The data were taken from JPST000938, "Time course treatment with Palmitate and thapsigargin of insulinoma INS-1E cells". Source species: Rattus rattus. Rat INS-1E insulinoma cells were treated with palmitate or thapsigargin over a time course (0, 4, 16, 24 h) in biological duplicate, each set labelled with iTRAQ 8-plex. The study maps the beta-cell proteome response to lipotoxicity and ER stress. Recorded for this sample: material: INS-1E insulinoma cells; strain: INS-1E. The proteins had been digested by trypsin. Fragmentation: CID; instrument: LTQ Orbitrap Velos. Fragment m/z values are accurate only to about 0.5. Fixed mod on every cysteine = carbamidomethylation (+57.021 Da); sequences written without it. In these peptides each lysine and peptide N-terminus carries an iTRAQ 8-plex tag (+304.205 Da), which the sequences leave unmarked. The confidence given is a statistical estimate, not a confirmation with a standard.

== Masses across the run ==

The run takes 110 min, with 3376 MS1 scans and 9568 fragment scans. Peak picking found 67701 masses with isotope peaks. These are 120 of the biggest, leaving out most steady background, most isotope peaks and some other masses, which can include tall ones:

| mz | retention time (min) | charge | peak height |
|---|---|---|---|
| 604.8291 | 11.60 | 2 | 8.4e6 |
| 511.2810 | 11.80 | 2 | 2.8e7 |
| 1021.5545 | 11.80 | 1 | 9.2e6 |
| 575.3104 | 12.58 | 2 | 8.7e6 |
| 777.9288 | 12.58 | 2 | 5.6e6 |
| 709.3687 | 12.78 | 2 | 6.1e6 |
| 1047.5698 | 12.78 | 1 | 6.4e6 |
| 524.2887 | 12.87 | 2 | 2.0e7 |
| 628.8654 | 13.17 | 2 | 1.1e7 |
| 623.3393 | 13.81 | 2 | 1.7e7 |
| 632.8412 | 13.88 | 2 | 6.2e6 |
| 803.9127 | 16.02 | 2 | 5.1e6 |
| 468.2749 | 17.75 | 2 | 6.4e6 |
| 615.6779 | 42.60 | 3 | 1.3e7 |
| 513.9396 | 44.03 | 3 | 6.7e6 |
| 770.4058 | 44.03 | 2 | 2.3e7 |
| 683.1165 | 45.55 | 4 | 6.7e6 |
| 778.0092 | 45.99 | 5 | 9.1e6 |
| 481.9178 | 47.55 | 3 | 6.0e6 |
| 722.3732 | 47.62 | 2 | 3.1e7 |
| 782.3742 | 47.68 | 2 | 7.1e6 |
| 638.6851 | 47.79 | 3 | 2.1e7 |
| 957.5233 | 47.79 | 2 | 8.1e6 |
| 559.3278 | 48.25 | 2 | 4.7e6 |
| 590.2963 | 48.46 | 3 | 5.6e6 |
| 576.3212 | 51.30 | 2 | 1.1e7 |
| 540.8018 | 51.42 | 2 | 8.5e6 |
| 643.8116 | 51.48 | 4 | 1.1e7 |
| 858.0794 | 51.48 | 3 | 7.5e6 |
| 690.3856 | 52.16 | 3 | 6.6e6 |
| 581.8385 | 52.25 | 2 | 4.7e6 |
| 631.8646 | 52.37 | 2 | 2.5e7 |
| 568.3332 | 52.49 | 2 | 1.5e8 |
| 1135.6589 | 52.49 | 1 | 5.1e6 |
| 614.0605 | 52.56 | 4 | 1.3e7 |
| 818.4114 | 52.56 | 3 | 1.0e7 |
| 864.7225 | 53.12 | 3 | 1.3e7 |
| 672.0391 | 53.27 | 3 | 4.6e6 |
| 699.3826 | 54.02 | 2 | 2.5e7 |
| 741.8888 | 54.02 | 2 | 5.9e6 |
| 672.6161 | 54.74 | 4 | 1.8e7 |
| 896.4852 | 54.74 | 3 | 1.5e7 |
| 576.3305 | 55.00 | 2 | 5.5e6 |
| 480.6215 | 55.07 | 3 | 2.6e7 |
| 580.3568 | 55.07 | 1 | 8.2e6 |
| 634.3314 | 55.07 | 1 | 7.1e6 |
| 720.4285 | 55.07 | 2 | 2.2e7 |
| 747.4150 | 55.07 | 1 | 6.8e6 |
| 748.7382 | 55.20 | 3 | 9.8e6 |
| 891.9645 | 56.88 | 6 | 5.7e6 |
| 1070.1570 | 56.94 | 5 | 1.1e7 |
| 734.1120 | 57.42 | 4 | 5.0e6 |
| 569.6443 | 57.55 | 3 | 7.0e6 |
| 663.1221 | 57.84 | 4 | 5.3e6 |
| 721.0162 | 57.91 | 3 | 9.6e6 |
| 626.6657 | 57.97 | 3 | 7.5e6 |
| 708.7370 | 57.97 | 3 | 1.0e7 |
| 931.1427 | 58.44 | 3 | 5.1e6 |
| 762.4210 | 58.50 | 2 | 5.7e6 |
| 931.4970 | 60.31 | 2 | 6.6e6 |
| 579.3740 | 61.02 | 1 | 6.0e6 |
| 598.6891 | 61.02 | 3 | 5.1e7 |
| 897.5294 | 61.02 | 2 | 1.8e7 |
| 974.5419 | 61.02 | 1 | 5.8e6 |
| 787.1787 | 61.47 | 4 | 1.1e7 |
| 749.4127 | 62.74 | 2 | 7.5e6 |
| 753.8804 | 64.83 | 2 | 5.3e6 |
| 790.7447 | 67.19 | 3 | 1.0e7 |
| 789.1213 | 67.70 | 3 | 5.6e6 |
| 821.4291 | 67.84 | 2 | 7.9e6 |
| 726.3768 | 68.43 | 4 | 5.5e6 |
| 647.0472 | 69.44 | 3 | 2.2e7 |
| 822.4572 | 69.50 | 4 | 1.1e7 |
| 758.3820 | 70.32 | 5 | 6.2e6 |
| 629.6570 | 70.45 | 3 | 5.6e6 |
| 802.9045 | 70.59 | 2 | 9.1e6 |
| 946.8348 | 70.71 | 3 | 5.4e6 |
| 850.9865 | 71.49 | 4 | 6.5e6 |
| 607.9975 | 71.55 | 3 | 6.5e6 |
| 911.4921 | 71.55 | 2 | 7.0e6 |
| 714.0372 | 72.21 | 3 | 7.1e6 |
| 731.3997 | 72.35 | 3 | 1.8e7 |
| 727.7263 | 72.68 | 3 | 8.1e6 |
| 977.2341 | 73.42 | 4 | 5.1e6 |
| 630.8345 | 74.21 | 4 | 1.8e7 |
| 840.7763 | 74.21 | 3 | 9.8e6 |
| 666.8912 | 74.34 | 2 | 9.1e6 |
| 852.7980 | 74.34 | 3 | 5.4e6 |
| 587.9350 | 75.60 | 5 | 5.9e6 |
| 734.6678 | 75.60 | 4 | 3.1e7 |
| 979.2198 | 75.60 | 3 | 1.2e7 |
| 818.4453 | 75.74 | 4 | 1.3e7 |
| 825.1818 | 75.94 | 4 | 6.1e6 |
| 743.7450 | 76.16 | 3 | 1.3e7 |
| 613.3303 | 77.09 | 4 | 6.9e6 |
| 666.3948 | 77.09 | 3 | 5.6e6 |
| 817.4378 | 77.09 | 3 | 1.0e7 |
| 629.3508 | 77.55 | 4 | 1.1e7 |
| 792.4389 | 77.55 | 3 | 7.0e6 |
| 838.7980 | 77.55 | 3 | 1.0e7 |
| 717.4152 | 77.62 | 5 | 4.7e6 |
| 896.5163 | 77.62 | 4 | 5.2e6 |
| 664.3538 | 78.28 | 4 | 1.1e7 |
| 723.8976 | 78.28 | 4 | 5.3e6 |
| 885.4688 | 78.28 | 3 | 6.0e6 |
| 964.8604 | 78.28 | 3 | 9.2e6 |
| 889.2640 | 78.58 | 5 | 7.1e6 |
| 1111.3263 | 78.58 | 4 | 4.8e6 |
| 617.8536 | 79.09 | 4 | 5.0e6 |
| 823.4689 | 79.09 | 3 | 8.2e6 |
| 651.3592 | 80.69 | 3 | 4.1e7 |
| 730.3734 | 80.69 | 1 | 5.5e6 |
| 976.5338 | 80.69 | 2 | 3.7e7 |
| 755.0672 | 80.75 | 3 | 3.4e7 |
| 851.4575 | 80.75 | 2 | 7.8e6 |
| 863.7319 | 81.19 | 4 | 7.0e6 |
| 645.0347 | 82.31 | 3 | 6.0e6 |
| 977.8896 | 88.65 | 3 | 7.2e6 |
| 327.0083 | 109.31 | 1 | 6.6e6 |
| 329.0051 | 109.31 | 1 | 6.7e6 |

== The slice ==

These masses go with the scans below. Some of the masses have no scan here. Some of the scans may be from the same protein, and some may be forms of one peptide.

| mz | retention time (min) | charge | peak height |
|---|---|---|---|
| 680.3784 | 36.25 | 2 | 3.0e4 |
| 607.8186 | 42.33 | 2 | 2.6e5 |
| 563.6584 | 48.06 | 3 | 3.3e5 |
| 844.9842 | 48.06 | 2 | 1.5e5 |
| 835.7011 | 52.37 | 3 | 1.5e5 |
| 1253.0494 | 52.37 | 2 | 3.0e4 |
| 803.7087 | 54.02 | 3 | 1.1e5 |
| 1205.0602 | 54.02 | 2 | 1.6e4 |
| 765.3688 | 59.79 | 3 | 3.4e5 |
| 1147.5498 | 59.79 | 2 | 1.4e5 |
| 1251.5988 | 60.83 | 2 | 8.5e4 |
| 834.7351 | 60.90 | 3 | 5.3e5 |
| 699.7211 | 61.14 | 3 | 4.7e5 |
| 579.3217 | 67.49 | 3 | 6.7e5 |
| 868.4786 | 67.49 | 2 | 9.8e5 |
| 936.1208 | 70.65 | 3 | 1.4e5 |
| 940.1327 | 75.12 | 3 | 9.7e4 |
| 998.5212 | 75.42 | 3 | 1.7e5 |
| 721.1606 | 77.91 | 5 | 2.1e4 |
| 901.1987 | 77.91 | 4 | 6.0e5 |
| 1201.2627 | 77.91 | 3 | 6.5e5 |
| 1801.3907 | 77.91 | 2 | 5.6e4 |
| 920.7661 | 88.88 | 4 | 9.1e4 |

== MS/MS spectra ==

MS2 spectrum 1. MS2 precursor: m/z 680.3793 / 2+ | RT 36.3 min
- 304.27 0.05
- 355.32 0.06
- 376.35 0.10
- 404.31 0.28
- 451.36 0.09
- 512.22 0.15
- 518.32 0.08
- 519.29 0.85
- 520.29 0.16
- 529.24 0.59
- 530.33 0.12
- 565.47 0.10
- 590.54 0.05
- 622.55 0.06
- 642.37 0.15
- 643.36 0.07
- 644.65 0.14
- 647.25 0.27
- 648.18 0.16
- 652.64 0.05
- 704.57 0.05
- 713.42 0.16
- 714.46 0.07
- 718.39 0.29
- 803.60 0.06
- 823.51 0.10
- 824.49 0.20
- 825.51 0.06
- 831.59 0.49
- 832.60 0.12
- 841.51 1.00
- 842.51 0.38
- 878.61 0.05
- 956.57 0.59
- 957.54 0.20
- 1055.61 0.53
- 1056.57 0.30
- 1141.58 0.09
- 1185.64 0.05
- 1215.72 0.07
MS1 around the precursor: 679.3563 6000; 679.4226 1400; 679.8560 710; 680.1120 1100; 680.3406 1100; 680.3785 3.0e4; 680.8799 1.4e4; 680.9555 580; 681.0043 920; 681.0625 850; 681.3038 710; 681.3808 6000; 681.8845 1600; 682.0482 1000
Top hit: VDQALPQER
Conf.: 99%
From: Disco-interacting protein 2 homolog C (Dip2c, D3ZZB0, Rattus norvegicus)
Peak annotations:
| m/z | ion |
|---|---|
| 304.27 | y2 |
| 529.24 | y4 |
| 642.37 | y5 |
| 713.42 | y6 |
| 841.51 | y7 |
| 956.57 | y8 |
| 404.31 | b1 |
| 519.29 | b2 |
| 647.25 | b3 |
| 718.39 | b4 |
| 831.59 | b5 |
| 1185.64 | b8 |
| 512.22 | y4-17 |
| 823.51 | y7-18 |
| 824.49 | y7-17 |
| 376.35 | a1 |
| 803.60 | a5 |
| 520.29 | b2 iso1 |
| 530.33 | y4 iso1 |
| 643.36 | y5 iso1 |
| 714.46 | y6 iso1 |
| 825.51 | y7-17 iso1 |
| 832.60 | b5 iso1 |
| 842.51 | y7 iso1 |
| 957.54 | y8 iso1 |

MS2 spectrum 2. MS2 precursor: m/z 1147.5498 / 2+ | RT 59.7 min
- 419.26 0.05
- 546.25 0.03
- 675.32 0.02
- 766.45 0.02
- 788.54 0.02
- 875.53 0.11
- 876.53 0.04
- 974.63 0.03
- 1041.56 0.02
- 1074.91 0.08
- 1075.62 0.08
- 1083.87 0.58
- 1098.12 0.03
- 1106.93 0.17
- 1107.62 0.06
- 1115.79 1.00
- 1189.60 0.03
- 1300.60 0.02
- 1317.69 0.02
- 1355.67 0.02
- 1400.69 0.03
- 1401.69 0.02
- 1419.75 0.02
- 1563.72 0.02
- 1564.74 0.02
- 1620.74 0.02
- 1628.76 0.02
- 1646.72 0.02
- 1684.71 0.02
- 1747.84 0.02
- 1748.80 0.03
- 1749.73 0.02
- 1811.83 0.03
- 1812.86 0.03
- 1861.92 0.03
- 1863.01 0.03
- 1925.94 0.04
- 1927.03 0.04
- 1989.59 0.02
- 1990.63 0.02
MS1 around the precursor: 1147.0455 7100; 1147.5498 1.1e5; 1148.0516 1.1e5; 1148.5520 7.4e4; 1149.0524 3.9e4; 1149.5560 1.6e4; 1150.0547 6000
Top hit: NTM[Oxidation]YM[Oxidation]QNTVSLEEELR
Conf.: 90%
From: Protein Hook homolog 3 (Hook3, A0A8I5ZWS4, Rattus norvegicus)
Peak annotations:
| m/z | ion |
|---|---|
| 546.25 | y4 |
| 675.32 | y5 |
| 788.54 | y6 |
| 875.53 | y7 |
| 974.63 | y8 |
| 1075.62 | y9 |
| 1189.60 | y10 |
| 1317.69 | y11 |
| 419.26 | b1 |
| 1419.75 | b9 |
| 1748.80 | b12 |
| 1300.60 | y11-17 |
| 876.53 | y7 iso1 |
| 1749.73 | b12 iso1 |

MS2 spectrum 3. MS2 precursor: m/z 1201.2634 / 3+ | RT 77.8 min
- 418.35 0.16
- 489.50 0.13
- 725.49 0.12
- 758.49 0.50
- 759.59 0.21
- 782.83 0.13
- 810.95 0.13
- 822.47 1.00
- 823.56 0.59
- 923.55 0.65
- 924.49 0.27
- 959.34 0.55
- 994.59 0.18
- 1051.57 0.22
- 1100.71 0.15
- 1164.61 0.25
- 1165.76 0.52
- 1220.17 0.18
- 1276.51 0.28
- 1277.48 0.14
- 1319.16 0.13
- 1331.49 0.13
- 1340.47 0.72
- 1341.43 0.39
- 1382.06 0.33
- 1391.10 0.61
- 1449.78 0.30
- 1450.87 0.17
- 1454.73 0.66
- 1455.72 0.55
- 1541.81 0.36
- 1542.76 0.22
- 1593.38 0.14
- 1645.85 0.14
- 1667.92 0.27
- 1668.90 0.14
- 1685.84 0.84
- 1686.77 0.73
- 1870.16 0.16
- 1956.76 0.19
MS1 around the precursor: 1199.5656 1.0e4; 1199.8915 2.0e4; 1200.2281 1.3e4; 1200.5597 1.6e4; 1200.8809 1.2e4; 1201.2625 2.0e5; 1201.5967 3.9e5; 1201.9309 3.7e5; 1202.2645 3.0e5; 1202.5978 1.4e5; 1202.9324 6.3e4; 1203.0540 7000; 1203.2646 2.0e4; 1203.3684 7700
Top hit: IASSSSENNFLSGSPSSPVGDILQTPQFQM[Oxidation]R
Conf.: 99%
From: Nuclear mitotic apparatus protein 1 (Numa1, F1LW91, Rattus norvegicus)
Peak annotations:
| m/z | ion |
|---|---|
| 822.47 | y6 |
| 923.55 | y7 |
| 1051.57 | y8 |
| 1164.61 | y9 |
| 1449.78 | y12 |
| 1645.85 | y14 |
| 959.34 | y17^2 |
| 418.35 | b1 |
| 489.50 | b2 |
| 1454.73 | b11 |
| 1541.81 | b12 |
| 1685.84 | b14 |
| 1276.51 | b23^2 |
| 1340.47 | b24^2 |
| 1391.10 | b25^2 |
| 1667.92 | b14-18 |
| 1331.49 | b24-18^2 |
| 1382.06 | b25-18^2 |
| 725.49 | y5 or y12^2 |
| 823.56 | y6 iso1 |
| 924.49 | y7 iso1 |
| 1450.87 | y12 iso1 |
| 1455.72 | b11 iso1 |
| 1542.76 | b12 iso1 |
| 1668.90 | b14-18 iso1 |
| 1686.77 | b14 iso1 |

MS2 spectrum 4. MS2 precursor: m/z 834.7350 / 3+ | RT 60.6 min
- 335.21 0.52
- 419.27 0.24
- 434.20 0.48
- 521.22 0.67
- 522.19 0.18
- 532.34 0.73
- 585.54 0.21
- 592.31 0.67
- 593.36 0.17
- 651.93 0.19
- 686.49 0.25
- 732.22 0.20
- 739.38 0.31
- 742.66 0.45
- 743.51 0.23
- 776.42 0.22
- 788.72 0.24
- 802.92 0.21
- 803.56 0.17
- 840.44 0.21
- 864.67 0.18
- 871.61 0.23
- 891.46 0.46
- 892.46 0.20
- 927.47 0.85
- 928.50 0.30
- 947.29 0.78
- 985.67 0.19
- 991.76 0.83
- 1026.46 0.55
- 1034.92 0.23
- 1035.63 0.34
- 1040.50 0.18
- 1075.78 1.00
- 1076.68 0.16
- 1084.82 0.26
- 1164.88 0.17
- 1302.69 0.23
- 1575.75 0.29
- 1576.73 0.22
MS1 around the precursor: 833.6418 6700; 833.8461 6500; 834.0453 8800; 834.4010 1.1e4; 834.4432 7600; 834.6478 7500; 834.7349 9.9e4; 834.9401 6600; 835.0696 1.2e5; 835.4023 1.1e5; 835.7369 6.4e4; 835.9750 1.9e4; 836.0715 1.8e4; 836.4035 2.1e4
Top hit: NLPIENTTDCLSTM[Oxidation]ASVCR
Conf.: 99%
From: Fam49b protein (Cyrib, B2GUZ9, Rattus norvegicus)
Peak annotations:
| m/z | ion |
|---|---|
| 335.21 | y2 |
| 434.20 | y3 |
| 521.22 | y4 |
| 592.31 | y5 |
| 739.38 | y6 |
| 840.44 | y7 |
| 927.47 | y8 |
| 1040.50 | y9 |
| 419.27 | b1 |
| 532.34 | b2 |
| 742.66 | b4 |
| 871.61 | b5 |
| 985.67 | b6 |
| 1302.69 | b9 |
| 651.93 | b9^2 |
| 732.22 | b10^2 |
| 1575.75 | b11 |
| 788.72 | b11^2 |
| 991.76 | b15^2 |
| 1034.92 | b16^2 |
| 1084.82 | b17^2 |
| 1164.88 | b18^2 |
| 947.29 | b14-18^2 |
| 1075.78 | b17-18^2 |
| 522.19 | y4 iso1 |
| 593.36 | y5 iso1 |
| 743.51 | b4 iso1 |
| 928.50 | y8 iso1 |
| 1576.73 | b11 iso1 |

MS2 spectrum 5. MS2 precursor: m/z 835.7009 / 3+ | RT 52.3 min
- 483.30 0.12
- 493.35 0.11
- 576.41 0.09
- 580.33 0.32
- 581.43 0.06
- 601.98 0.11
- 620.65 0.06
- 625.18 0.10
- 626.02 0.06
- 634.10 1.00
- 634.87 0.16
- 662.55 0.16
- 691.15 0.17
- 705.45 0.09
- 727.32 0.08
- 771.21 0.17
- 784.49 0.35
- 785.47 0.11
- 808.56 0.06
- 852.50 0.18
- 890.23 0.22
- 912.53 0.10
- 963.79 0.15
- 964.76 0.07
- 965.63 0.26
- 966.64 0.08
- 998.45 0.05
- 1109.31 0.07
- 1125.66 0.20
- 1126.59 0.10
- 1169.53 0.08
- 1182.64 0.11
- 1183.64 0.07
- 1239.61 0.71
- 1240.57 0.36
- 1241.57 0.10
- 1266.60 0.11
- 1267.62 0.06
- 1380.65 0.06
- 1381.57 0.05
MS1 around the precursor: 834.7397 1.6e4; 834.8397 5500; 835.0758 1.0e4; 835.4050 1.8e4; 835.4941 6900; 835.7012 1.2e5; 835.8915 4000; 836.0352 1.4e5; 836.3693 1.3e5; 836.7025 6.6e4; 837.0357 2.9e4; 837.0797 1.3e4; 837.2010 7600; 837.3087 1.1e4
Top hit: GDVEM[Oxidation]LCGGPPCQGFSGM[Oxidation]NR
Conf.: 99%
From: DNA (cytosine-5)-methyltransferase 1 (Dnmt1, Q9Z330, Rattus norvegicus)
Peak annotations:
| m/z | ion |
|---|---|
| 493.35 | y4 |
| 580.33 | y5 |
| 727.32 | y6 |
| 784.49 | y7 |
| 912.53 | y8 |
| 1169.53 | y10 |
| 1266.60 | y11 |
| 634.10 | y11^2 |
| 662.55 | y12^2 |
| 1380.65 | y13 |
| 691.15 | y13^2 |
| 771.21 | y14^2 |
| 576.41 | b3 |
| 705.45 | b4 |
| 852.50 | b5 |
| 483.30 | b6^2 |
| 1125.66 | b7 |
| 1182.64 | b8 |
| 1239.61 | b9 |
| 890.23 | b14^2 |
| 963.79 | b15^2 |
| 1109.31 | b18^2 |
| 965.63 | b6 or y17^2 |
| 581.43 | y5 iso1 |
| 785.47 | y7 iso1 |
| 1126.59 | b7 iso1 |
| 1183.64 | b8 iso1 |
| 1240.57 | b9 iso1 |
| 1267.62 | y11 iso1 |
| 1381.57 | y13 iso1 |

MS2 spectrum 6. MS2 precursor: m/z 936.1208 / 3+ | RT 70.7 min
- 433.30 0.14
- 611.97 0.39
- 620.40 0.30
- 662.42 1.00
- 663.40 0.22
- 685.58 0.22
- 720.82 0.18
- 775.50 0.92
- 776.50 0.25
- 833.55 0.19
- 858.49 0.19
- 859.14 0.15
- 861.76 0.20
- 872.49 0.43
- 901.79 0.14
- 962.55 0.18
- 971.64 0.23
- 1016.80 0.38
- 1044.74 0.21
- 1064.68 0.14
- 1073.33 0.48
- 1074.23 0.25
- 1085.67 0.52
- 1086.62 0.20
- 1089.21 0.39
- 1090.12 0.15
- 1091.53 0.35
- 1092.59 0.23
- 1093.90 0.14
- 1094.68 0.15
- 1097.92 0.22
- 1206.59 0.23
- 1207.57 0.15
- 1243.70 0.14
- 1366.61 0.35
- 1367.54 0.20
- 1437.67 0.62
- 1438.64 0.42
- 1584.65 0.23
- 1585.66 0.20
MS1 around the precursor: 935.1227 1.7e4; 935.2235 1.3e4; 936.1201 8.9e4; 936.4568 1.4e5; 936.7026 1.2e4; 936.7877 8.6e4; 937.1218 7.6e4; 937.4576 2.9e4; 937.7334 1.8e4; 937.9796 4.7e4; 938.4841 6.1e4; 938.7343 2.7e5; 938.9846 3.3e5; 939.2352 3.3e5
Top hit: QNDIPVNHFACDEENVFAAVGR
Conf.: 99%
From: WD repeat-containing protein 41 (Wdr41, B2RYI7, Rattus norvegicus)
Peak annotations:
| m/z | ion |
|---|---|
| 620.40 | y6 |
| 833.55 | y8 |
| 962.55 | y9 |
| 1091.53 | y10 |
| 1206.59 | y11 |
| 1366.61 | y12 |
| 1437.67 | y13 |
| 1584.65 | y14 |
| 861.76 | y15^2 |
| 1016.80 | y18^2 |
| 1073.33 | y19^2 |
| 433.30 | b1 |
| 662.42 | b3 |
| 775.50 | b4 |
| 872.49 | b5 |
| 971.64 | b6 |
| 1085.67 | b7 |
| 611.97 | b8^2 |
| 685.58 | b9^2 |
| 720.82 | b10^2 |
| 858.49 | b12^2 |
| 1044.74 | b15^2 |
| 1093.90 | b16^2 |
| 663.40 | b3 iso1 |
| 776.50 | b4 iso1 |
| 1086.62 | b7 iso1 |
| 1092.59 | y10 iso1 |
| 1207.57 | y11 iso1 |
| 1367.54 | y12 iso1 |
| 1438.64 | y13 iso1 |
| 1585.66 | y14 iso1 |

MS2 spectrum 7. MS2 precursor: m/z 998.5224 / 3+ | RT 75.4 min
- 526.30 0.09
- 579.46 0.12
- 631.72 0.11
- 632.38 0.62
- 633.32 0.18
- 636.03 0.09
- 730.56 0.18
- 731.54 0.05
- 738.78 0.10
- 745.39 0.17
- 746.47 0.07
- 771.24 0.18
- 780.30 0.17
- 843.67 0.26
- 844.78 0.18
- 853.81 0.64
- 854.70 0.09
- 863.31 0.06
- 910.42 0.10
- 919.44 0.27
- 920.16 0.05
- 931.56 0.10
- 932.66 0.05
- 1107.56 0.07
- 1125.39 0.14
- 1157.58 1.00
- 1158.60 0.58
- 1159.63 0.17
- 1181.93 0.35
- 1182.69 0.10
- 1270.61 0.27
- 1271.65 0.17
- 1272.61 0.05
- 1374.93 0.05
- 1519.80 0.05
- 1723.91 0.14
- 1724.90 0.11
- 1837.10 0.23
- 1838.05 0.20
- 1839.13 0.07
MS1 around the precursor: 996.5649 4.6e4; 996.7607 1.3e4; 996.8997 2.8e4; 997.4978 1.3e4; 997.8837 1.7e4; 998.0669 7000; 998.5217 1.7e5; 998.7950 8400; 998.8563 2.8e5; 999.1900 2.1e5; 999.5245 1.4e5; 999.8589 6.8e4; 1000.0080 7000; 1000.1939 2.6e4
Top hit: NVLVIGTTGSQTTFLPEGELPECAR
Conf.: 90%
From: DNA damage inducible 1 homolog 2 (Ddi2, A0A8I5Y0Y2, Rattus norvegicus)
Peak annotations:
| m/z | ion |
|---|---|
| 632.38 | y5 |
| 745.39 | y6 |
| 931.56 | y8 |
| 1157.58 | y10 |
| 579.46 | y10^2 |
| 1270.61 | y11 |
| 636.03 | y11^2 |
| 730.56 | b4 |
| 843.67 | b5 |
| 738.78 | b12^2 |
| 1723.91 | b14 |
| 1837.10 | b15 |
| 919.44 | b15^2 |
| 1125.39 | b19^2 |
| 1181.93 | b20^2 |
| 853.81 | b14-18^2 |
| 633.32 | y5 iso1 |
| 731.54 | b4 iso1 |
| 746.47 | y6 iso1 |
| 932.66 | y8 iso1 |
| 1158.60 | y10 iso1 |
| 1271.65 | y11 iso1 |
| 1724.90 | b14 iso1 |
| 1838.05 | b15 iso1 |

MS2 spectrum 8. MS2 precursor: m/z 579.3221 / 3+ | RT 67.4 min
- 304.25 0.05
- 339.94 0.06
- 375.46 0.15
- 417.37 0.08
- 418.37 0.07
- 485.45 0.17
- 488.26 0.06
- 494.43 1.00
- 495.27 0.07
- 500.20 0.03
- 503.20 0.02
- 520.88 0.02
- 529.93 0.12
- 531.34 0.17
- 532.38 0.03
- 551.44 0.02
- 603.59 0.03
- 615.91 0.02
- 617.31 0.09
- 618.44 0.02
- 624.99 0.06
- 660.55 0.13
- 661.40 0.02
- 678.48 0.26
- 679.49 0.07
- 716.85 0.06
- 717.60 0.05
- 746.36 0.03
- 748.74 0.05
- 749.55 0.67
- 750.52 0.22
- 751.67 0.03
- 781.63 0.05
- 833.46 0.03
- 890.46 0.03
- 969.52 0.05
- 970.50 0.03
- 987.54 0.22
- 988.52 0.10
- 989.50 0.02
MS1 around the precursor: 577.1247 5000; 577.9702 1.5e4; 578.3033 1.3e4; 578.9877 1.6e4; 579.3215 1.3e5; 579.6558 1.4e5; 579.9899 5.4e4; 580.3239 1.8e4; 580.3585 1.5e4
Top hit: ILFAPGSEEAIER
Conf.: 99%
From: Kinesin-like protein KIF1A (Kif1a, F1M4A4, Rattus norvegicus)
Peak annotations:
| m/z | ion |
|---|---|
| 304.25 | y2 |
| 488.26 | y4 |
| 617.31 | y5 |
| 746.36 | y6 |
| 833.46 | y7 |
| 890.46 | y8 |
| 987.54 | y9 |
| 494.43 | y9^2 |
| 529.93 | y10^2 |
| 603.59 | y11^2 |
| 418.37 | b1 |
| 531.34 | b2 |
| 678.48 | b3 |
| 749.55 | b4 |
| 375.46 | b4^2 |
| 624.99 | b9^2 |
| 781.63 | b12^2 |
| 969.52 | y9-18 |
| 485.45 | y9-18^2 |
| 520.88 | y10-18^2 |
| 551.44 | b8-18^2 |
| 417.37 | y3 or y7^2 |
| 660.55 | b10^2 or b3-18 |
| 532.38 | b2 iso1 |
| 618.44 | y5 iso1 |
| 679.49 | b3 iso1 |
| 750.52 | b4 iso1 |
| 988.52 | y9 iso1 |

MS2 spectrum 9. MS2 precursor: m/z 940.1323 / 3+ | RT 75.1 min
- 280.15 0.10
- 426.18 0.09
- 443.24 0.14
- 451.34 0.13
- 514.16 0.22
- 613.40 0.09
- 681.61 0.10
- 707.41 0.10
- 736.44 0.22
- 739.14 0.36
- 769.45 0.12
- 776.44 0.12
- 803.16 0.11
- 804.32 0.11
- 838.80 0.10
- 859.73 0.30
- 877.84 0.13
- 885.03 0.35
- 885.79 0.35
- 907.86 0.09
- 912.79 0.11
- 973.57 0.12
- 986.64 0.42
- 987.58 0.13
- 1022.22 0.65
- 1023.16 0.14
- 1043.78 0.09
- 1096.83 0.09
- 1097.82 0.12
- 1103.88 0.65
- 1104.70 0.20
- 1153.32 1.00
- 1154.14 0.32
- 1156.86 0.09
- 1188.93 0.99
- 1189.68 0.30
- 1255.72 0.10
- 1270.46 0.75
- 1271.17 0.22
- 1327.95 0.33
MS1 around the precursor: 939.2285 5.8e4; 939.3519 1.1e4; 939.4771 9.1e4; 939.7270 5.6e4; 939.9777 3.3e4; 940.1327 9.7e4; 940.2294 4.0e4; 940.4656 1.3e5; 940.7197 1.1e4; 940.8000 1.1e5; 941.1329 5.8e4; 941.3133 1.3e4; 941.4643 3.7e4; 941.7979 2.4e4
Top hit: M[Oxidation]HLRDGFLADQLDPIYVAYNM[Oxidation]
Conf.: 99%
From: Disco-interacting protein 2 homolog C (Dip2c, D3ZZB0, Rattus norvegicus)
Peak annotations:
| m/z | ion |
|---|---|
| 280.15 | y2 |
| 443.24 | y3 |
| 514.16 | y4 |
| 613.40 | y5 |
| 776.44 | y6 |
| 986.64 | y8 |
| 973.57 | b5 |
| 681.61 | b9^2 |
| 739.14 | b10^2 |
| 803.16 | b11^2 |
| 859.73 | b12^2 |
| 1022.22 | b15^2 |
| 1103.88 | b16^2 |
| 736.44 | b16^3 |
| 1153.32 | b17^2 |
| 769.45 | b17^3 |
| 1188.93 | b18^2 |
| 1270.46 | b19^2 |
| 426.18 | y3-17 |
| 987.58 | y8 iso1 |

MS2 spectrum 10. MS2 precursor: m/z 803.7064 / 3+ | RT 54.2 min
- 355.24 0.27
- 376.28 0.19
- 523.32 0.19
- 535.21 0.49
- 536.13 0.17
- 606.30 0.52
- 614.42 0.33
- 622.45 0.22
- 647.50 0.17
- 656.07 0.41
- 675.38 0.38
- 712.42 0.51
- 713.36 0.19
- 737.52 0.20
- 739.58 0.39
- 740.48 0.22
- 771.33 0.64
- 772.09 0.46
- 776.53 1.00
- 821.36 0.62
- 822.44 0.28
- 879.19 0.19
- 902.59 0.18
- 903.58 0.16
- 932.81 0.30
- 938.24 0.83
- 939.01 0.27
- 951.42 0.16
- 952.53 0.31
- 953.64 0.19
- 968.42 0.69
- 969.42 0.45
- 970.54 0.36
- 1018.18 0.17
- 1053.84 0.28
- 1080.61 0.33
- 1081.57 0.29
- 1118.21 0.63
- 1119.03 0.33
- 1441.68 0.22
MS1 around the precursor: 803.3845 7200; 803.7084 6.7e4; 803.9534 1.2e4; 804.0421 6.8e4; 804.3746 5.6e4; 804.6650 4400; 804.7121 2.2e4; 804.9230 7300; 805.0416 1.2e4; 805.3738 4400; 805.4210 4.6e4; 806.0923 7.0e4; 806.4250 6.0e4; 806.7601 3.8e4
Top hit: AFVDSGAQM[Oxidation]TIM[Oxidation]SQACAER
Conf.: 99%
From: DNA damage inducible 1 homolog 2 (Ddi2, A0A8I5Y0Y2, Rattus norvegicus)
Peak annotations:
| m/z | ion |
|---|---|
| 535.21 | y4 |
| 606.30 | y5 |
| 821.36 | y7 |
| 968.42 | y8 |
| 376.28 | b1 |
| 523.32 | b2 |
| 622.45 | b3 |
| 737.52 | b4 |
| 952.53 | b7 |
| 1080.61 | b8 |
| 614.42 | b9^2 |
| 1441.68 | b11 |
| 902.59 | b14^2 |
| 938.24 | b15^2 |
| 1018.18 | b16^2 |
| 1053.84 | b17^2 |
| 1118.21 | b18^2 |
| 951.42 | y8-17 |
| 656.07 | b10-18^2 |
| 712.42 | b11-18^2 |
| 536.13 | y4 iso1 |
| 822.44 | y7 iso1 |
| 953.64 | b7 iso1 |
| 969.42 | y8 iso1 |

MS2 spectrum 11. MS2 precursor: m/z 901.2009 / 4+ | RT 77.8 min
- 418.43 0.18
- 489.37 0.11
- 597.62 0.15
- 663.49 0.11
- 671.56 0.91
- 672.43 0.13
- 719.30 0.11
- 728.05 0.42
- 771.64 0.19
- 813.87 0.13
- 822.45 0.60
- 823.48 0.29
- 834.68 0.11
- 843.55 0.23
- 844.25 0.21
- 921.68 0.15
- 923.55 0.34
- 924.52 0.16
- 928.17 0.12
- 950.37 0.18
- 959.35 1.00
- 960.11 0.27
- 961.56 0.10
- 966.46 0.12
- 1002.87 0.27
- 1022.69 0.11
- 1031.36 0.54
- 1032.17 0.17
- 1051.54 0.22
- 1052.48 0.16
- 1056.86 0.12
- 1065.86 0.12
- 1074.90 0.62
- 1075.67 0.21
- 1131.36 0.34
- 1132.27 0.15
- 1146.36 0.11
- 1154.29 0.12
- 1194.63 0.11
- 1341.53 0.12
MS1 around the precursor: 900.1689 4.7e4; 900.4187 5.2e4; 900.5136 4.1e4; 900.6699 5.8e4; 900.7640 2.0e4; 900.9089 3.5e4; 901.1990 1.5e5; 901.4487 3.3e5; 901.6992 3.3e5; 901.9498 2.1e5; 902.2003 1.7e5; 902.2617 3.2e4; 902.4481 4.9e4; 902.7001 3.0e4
The same neutral mass as scan 3, at another charge and at about the same time. The peaks in common include scan 3's b1, b2, y6, y7, y8 and y17^2.
Top hit: IASSSSENNFLSGSPSSPVGDILQTPQFQM[Oxidation]R
Conf.: 99%
From: Nuclear mitotic apparatus protein 1 (Numa1, F1LW91, Rattus norvegicus)
Peak annotations:
| m/z | ion |
|---|---|
| 822.45 | y6 |
| 923.55 | y7 |
| 1051.54 | y8 |
| 959.35 | y17^2 |
| 1002.87 | y18^2 |
| 1031.36 | y19^2 |
| 1074.90 | y20^2 |
| 1131.36 | y21^2 |
| 418.43 | b1 |
| 489.37 | b2 |
| 663.49 | b4 |
| 966.46 | b7 |
| 1194.63 | b9 |
| 671.56 | b10^2 |
| 728.05 | b11^2 |
| 771.64 | b12^2 |
| 843.55 | b14^2 |
| 1154.29 | b21-18^2 |
| 823.48 | y6 iso1 |
| 924.52 | y7 iso1 |
| 1052.48 | y8 iso1 |

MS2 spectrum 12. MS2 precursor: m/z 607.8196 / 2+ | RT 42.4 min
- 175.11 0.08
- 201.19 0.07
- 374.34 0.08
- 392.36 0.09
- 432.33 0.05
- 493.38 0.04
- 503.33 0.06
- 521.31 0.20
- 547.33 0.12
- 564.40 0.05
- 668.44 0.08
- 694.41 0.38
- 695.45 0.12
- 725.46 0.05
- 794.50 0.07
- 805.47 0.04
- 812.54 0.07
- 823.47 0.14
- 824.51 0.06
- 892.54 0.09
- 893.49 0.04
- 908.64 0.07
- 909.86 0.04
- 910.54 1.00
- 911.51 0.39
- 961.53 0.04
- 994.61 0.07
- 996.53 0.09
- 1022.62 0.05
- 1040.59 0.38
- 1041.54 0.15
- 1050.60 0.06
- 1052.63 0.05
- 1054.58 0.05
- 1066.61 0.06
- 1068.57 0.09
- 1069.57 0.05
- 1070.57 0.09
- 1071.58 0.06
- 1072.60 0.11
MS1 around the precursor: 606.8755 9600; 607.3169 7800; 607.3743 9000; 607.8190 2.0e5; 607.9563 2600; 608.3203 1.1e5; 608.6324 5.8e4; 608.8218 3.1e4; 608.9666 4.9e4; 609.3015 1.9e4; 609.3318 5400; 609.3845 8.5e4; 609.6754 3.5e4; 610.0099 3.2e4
Top hit: SEFGSLDR
Conf.: 99%
From: MIA SH3 domain ER export factor 3 (Mia3, A0ABK0LMS4, Rattus norvegicus)
Peak annotations:
| m/z | ion |
|---|---|
| 175.11 | y1 |
| 547.33 | y5 |
| 694.41 | y6 |
| 823.47 | y7 |
| 392.36 | b1 |
| 521.31 | b2 |
| 668.44 | b3 |
| 725.46 | b4 |
| 812.54 | b5 |
| 1040.59 | b7 |
| 805.47 | y7-18 |
| 503.33 | b2-18 |
| 794.50 | b5-18 |
| 1022.62 | b7-18 |
| 493.38 | a2 |
| 695.45 | y6 iso1 |
| 824.51 | y7 iso1 |
| 1041.54 | b7 iso1 |

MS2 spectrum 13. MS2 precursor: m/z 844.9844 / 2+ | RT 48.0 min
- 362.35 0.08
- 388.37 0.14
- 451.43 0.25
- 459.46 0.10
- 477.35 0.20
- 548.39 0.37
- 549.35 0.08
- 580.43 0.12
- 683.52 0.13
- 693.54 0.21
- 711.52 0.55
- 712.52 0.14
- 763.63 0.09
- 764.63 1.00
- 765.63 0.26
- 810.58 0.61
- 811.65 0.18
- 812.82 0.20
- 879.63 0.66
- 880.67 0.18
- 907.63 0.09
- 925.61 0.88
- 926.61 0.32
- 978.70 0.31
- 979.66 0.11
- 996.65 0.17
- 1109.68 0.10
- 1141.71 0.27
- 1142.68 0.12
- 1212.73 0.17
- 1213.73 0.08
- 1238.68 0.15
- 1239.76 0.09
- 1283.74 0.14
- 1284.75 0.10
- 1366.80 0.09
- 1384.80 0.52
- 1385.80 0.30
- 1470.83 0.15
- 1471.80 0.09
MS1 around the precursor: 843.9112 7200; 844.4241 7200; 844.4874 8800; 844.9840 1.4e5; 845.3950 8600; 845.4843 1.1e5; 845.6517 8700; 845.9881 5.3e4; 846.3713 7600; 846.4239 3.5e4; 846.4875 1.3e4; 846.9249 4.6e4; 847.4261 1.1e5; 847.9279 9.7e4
Top hit: TAAYVN[Deamidated]AIEK
Conf.: 99%
From: Glutamate dehydrogenase 1, mitochondrial (Glud1, P10860, Rattus norvegicus)
Peak annotations:
| m/z | ion |
|---|---|
| 451.43 | y1 |
| 580.43 | y2 |
| 764.63 | y4 |
| 879.63 | y5 |
| 978.70 | y6 |
| 1141.71 | y7 |
| 1212.73 | y8 |
| 1283.74 | y9 |
| 477.35 | b2 |
| 548.39 | b3 |
| 711.52 | b4 |
| 810.58 | b5 |
| 925.61 | b6 |
| 996.65 | b7 |
| 1109.68 | b8 |
| 1238.68 | b9 |
| 459.46 | b2-18 |
| 907.63 | b6-18 |
| 683.52 | a4 |
| 693.54 | y3 or b4-18 |
| 549.35 | b3 iso1 |
| 712.52 | b4 iso1 |
| 765.63 | y4 iso1 |
| 811.65 | b5 iso1 |
| 880.67 | y5 iso1 |
| 926.61 | b6 iso1 |
| 979.66 | y6 iso1 |
| 1142.68 | y7 iso1 |
| 1213.73 | y8 iso1 |
| 1239.76 | b9 iso1 |
| 1284.75 | y9 iso1 |

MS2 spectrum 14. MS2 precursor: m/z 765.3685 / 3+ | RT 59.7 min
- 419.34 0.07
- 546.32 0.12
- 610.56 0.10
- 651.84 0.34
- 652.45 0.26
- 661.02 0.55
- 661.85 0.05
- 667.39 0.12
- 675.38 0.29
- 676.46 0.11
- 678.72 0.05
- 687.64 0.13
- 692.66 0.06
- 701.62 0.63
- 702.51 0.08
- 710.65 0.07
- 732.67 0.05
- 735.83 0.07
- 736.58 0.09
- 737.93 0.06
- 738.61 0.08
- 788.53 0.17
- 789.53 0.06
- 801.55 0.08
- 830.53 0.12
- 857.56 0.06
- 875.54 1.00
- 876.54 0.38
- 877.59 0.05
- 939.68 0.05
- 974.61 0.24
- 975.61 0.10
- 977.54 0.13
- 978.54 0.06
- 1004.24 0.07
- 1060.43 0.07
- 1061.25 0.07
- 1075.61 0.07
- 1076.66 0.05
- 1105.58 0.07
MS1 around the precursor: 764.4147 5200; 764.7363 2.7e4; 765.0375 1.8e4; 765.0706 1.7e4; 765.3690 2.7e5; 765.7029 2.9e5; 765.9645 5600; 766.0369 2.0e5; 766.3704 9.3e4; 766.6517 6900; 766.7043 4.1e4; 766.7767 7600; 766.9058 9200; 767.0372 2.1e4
Same neutral mass as scan 2, at another charge and at about the same time. Shared peaks include scan 2's b1, y4, y5, y6, y7, y8 and y9.
Top hit: NTM[Oxidation]YM[Oxidation]QNTVSLEEELR
Conf.: 99%
From: Protein Hook homolog 3 (Hook3, A0A8I5ZWS4, Rattus norvegicus)
Peak annotations:
| m/z | ion |
|---|---|
| 546.32 | y4 |
| 675.38 | y5 |
| 788.53 | y6 |
| 875.54 | y7 |
| 974.61 | y8 |
| 1075.61 | y9 |
| 419.34 | b1 |
| 667.39 | b3 |
| 830.53 | b4 |
| 977.54 | b5 |
| 1105.58 | b6 |
| 610.56 | b7^2 |
| 661.02 | b8^2 |
| 710.65 | b9^2 |
| 939.68 | b13^2 |
| 1004.24 | b14^2 |
| 857.56 | y7-18 |
| 651.84 | b8-18^2 |
| 701.62 | b9-18^2 |
| 801.55 | b11-18^2 |
| 676.46 | y5 iso1 |
| 789.53 | y6 iso1 |
| 876.54 | y7 iso1 |
| 975.61 | y8 iso1 |
| 978.54 | b5 iso1 |
| 1076.66 | y9 iso1 |

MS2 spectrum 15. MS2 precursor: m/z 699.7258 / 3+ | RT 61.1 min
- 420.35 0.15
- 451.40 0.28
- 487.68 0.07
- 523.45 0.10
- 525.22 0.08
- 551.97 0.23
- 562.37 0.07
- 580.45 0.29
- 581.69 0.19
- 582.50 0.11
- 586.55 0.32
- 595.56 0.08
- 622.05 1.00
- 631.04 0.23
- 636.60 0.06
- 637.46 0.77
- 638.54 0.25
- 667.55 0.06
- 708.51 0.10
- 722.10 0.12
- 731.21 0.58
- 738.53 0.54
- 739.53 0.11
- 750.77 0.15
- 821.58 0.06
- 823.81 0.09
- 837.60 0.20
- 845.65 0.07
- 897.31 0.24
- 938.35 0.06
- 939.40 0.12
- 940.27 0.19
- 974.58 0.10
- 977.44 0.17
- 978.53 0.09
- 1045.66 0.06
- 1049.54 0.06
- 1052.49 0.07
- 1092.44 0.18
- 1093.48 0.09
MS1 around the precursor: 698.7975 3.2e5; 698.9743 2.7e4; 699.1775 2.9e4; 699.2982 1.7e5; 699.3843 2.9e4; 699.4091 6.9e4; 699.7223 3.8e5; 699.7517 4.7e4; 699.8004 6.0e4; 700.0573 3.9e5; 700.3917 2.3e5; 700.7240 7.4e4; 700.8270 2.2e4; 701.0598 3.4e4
Top hit: LQEGLEAGSAVTGEK
Conf.: 99%
From: Mediator of RNA polymerase II transcription subunit 24 (Med24, Q4V8B3, Rattus norvegicus)
Peak annotations:
| m/z | ion |
|---|---|
| 451.40 | y1 |
| 580.45 | y2 |
| 637.46 | y3 |
| 738.53 | y4 |
| 837.60 | y5 |
| 845.65 | b5 |
| 974.58 | b6 |
| 1045.66 | b7 |
| 523.45 | b7^2 |
| 551.97 | b8^2 |
| 595.56 | b9^2 |
| 631.04 | b10^2 |
| 731.21 | b12^2 |
| 586.55 | b9-18^2 |
| 622.05 | b10-18^2 |
| 722.10 | b12-18^2 |
| 638.54 | y3 iso1 |
| 739.53 | y4 iso1 |

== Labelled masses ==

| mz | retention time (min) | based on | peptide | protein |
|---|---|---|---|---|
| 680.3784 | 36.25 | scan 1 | VDQALPQER | Dip2c |
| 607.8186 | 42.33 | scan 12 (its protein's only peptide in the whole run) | SEFGSLDR | Mia3 (rests on one peptide) |
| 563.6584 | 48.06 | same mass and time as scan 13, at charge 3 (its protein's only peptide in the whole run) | TAAYVN[Deamidated]AIEK | Glud1 (rests on one peptide) |
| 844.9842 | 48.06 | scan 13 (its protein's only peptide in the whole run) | TAAYVN[Deamidated]AIEK | Glud1 (rests on one peptide) |
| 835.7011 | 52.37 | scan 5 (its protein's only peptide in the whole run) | GDVEM[Oxidation]LCGGPPCQGFSGM[Oxidation]NR | Dnmt1 (rests on one peptide) |
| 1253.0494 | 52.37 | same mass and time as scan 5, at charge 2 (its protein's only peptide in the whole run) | GDVEM[Oxidation]LCGGPPCQGFSGM[Oxidation]NR | Dnmt1 (rests on one peptide) |
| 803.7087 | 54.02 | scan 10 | AFVDSGAQM[Oxidation]TIM[Oxidation]SQACAER | Ddi2 |
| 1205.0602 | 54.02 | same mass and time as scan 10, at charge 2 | AFVDSGAQM[Oxidation]TIM[Oxidation]SQACAER | Ddi2 |
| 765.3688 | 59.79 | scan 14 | NTM[Oxidation]YM[Oxidation]QNTVSLEEELR | Hook3 |
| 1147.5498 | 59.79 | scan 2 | NTM[Oxidation]YM[Oxidation]QNTVSLEEELR | Hook3 |
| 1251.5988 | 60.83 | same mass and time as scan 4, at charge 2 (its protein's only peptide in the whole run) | NLPIENTTDCLSTM[Oxidation]ASVCR | Cyrib (rests on one peptide) |
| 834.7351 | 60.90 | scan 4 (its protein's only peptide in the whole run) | NLPIENTTDCLSTM[Oxidation]ASVCR | Cyrib (rests on one peptide) |
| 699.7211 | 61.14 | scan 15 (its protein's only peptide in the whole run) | LQEGLEAGSAVTGEK | Med24 (rests on one peptide) |
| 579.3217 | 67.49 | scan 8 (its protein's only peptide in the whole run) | ILFAPGSEEAIER | Kif1a (rests on one peptide) |
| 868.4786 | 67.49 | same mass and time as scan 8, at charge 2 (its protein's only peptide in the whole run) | ILFAPGSEEAIER | Kif1a (rests on one peptide) |
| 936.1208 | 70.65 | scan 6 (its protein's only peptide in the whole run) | QNDIPVNHFACDEENVFAAVGR | Wdr41 (rests on one peptide) |
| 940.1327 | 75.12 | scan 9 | M[Oxidation]HLRDGFLADQLDPIYVAYNM[Oxidation] | Dip2c |
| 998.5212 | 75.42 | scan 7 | NVLVIGTTGSQTTFLPEGELPECAR | Ddi2 |
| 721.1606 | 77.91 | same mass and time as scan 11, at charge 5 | IASSSSENNFLSGSPSSPVGDILQTPQFQM[Oxidation]R | Numa1 |
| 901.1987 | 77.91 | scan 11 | IASSSSENNFLSGSPSSPVGDILQTPQFQM[Oxidation]R | Numa1 |
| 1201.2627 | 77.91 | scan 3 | IASSSSENNFLSGSPSSPVGDILQTPQFQM[Oxidation]R | Numa1 |
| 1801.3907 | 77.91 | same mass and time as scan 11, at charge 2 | IASSSSENNFLSGSPSSPVGDILQTPQFQM[Oxidation]R | Numa1 |
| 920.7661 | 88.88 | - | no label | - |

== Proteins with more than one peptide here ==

- Scans 1 and 9: 2 peptides of Disco-interacting protein 2 homolog C (Dip2c, D3ZZB0, Rattus norvegicus). These scans cover residues 110-118 and 1596-1616 of its 1616 residues.
- Scans 7 and 10: 2 peptides of DNA damage inducible 1 homolog 2 (Ddi2, A0A8I5Y0Y2, Rattus norvegicus). These scans cover residues 249-267 and 339-363 of its 986 residues.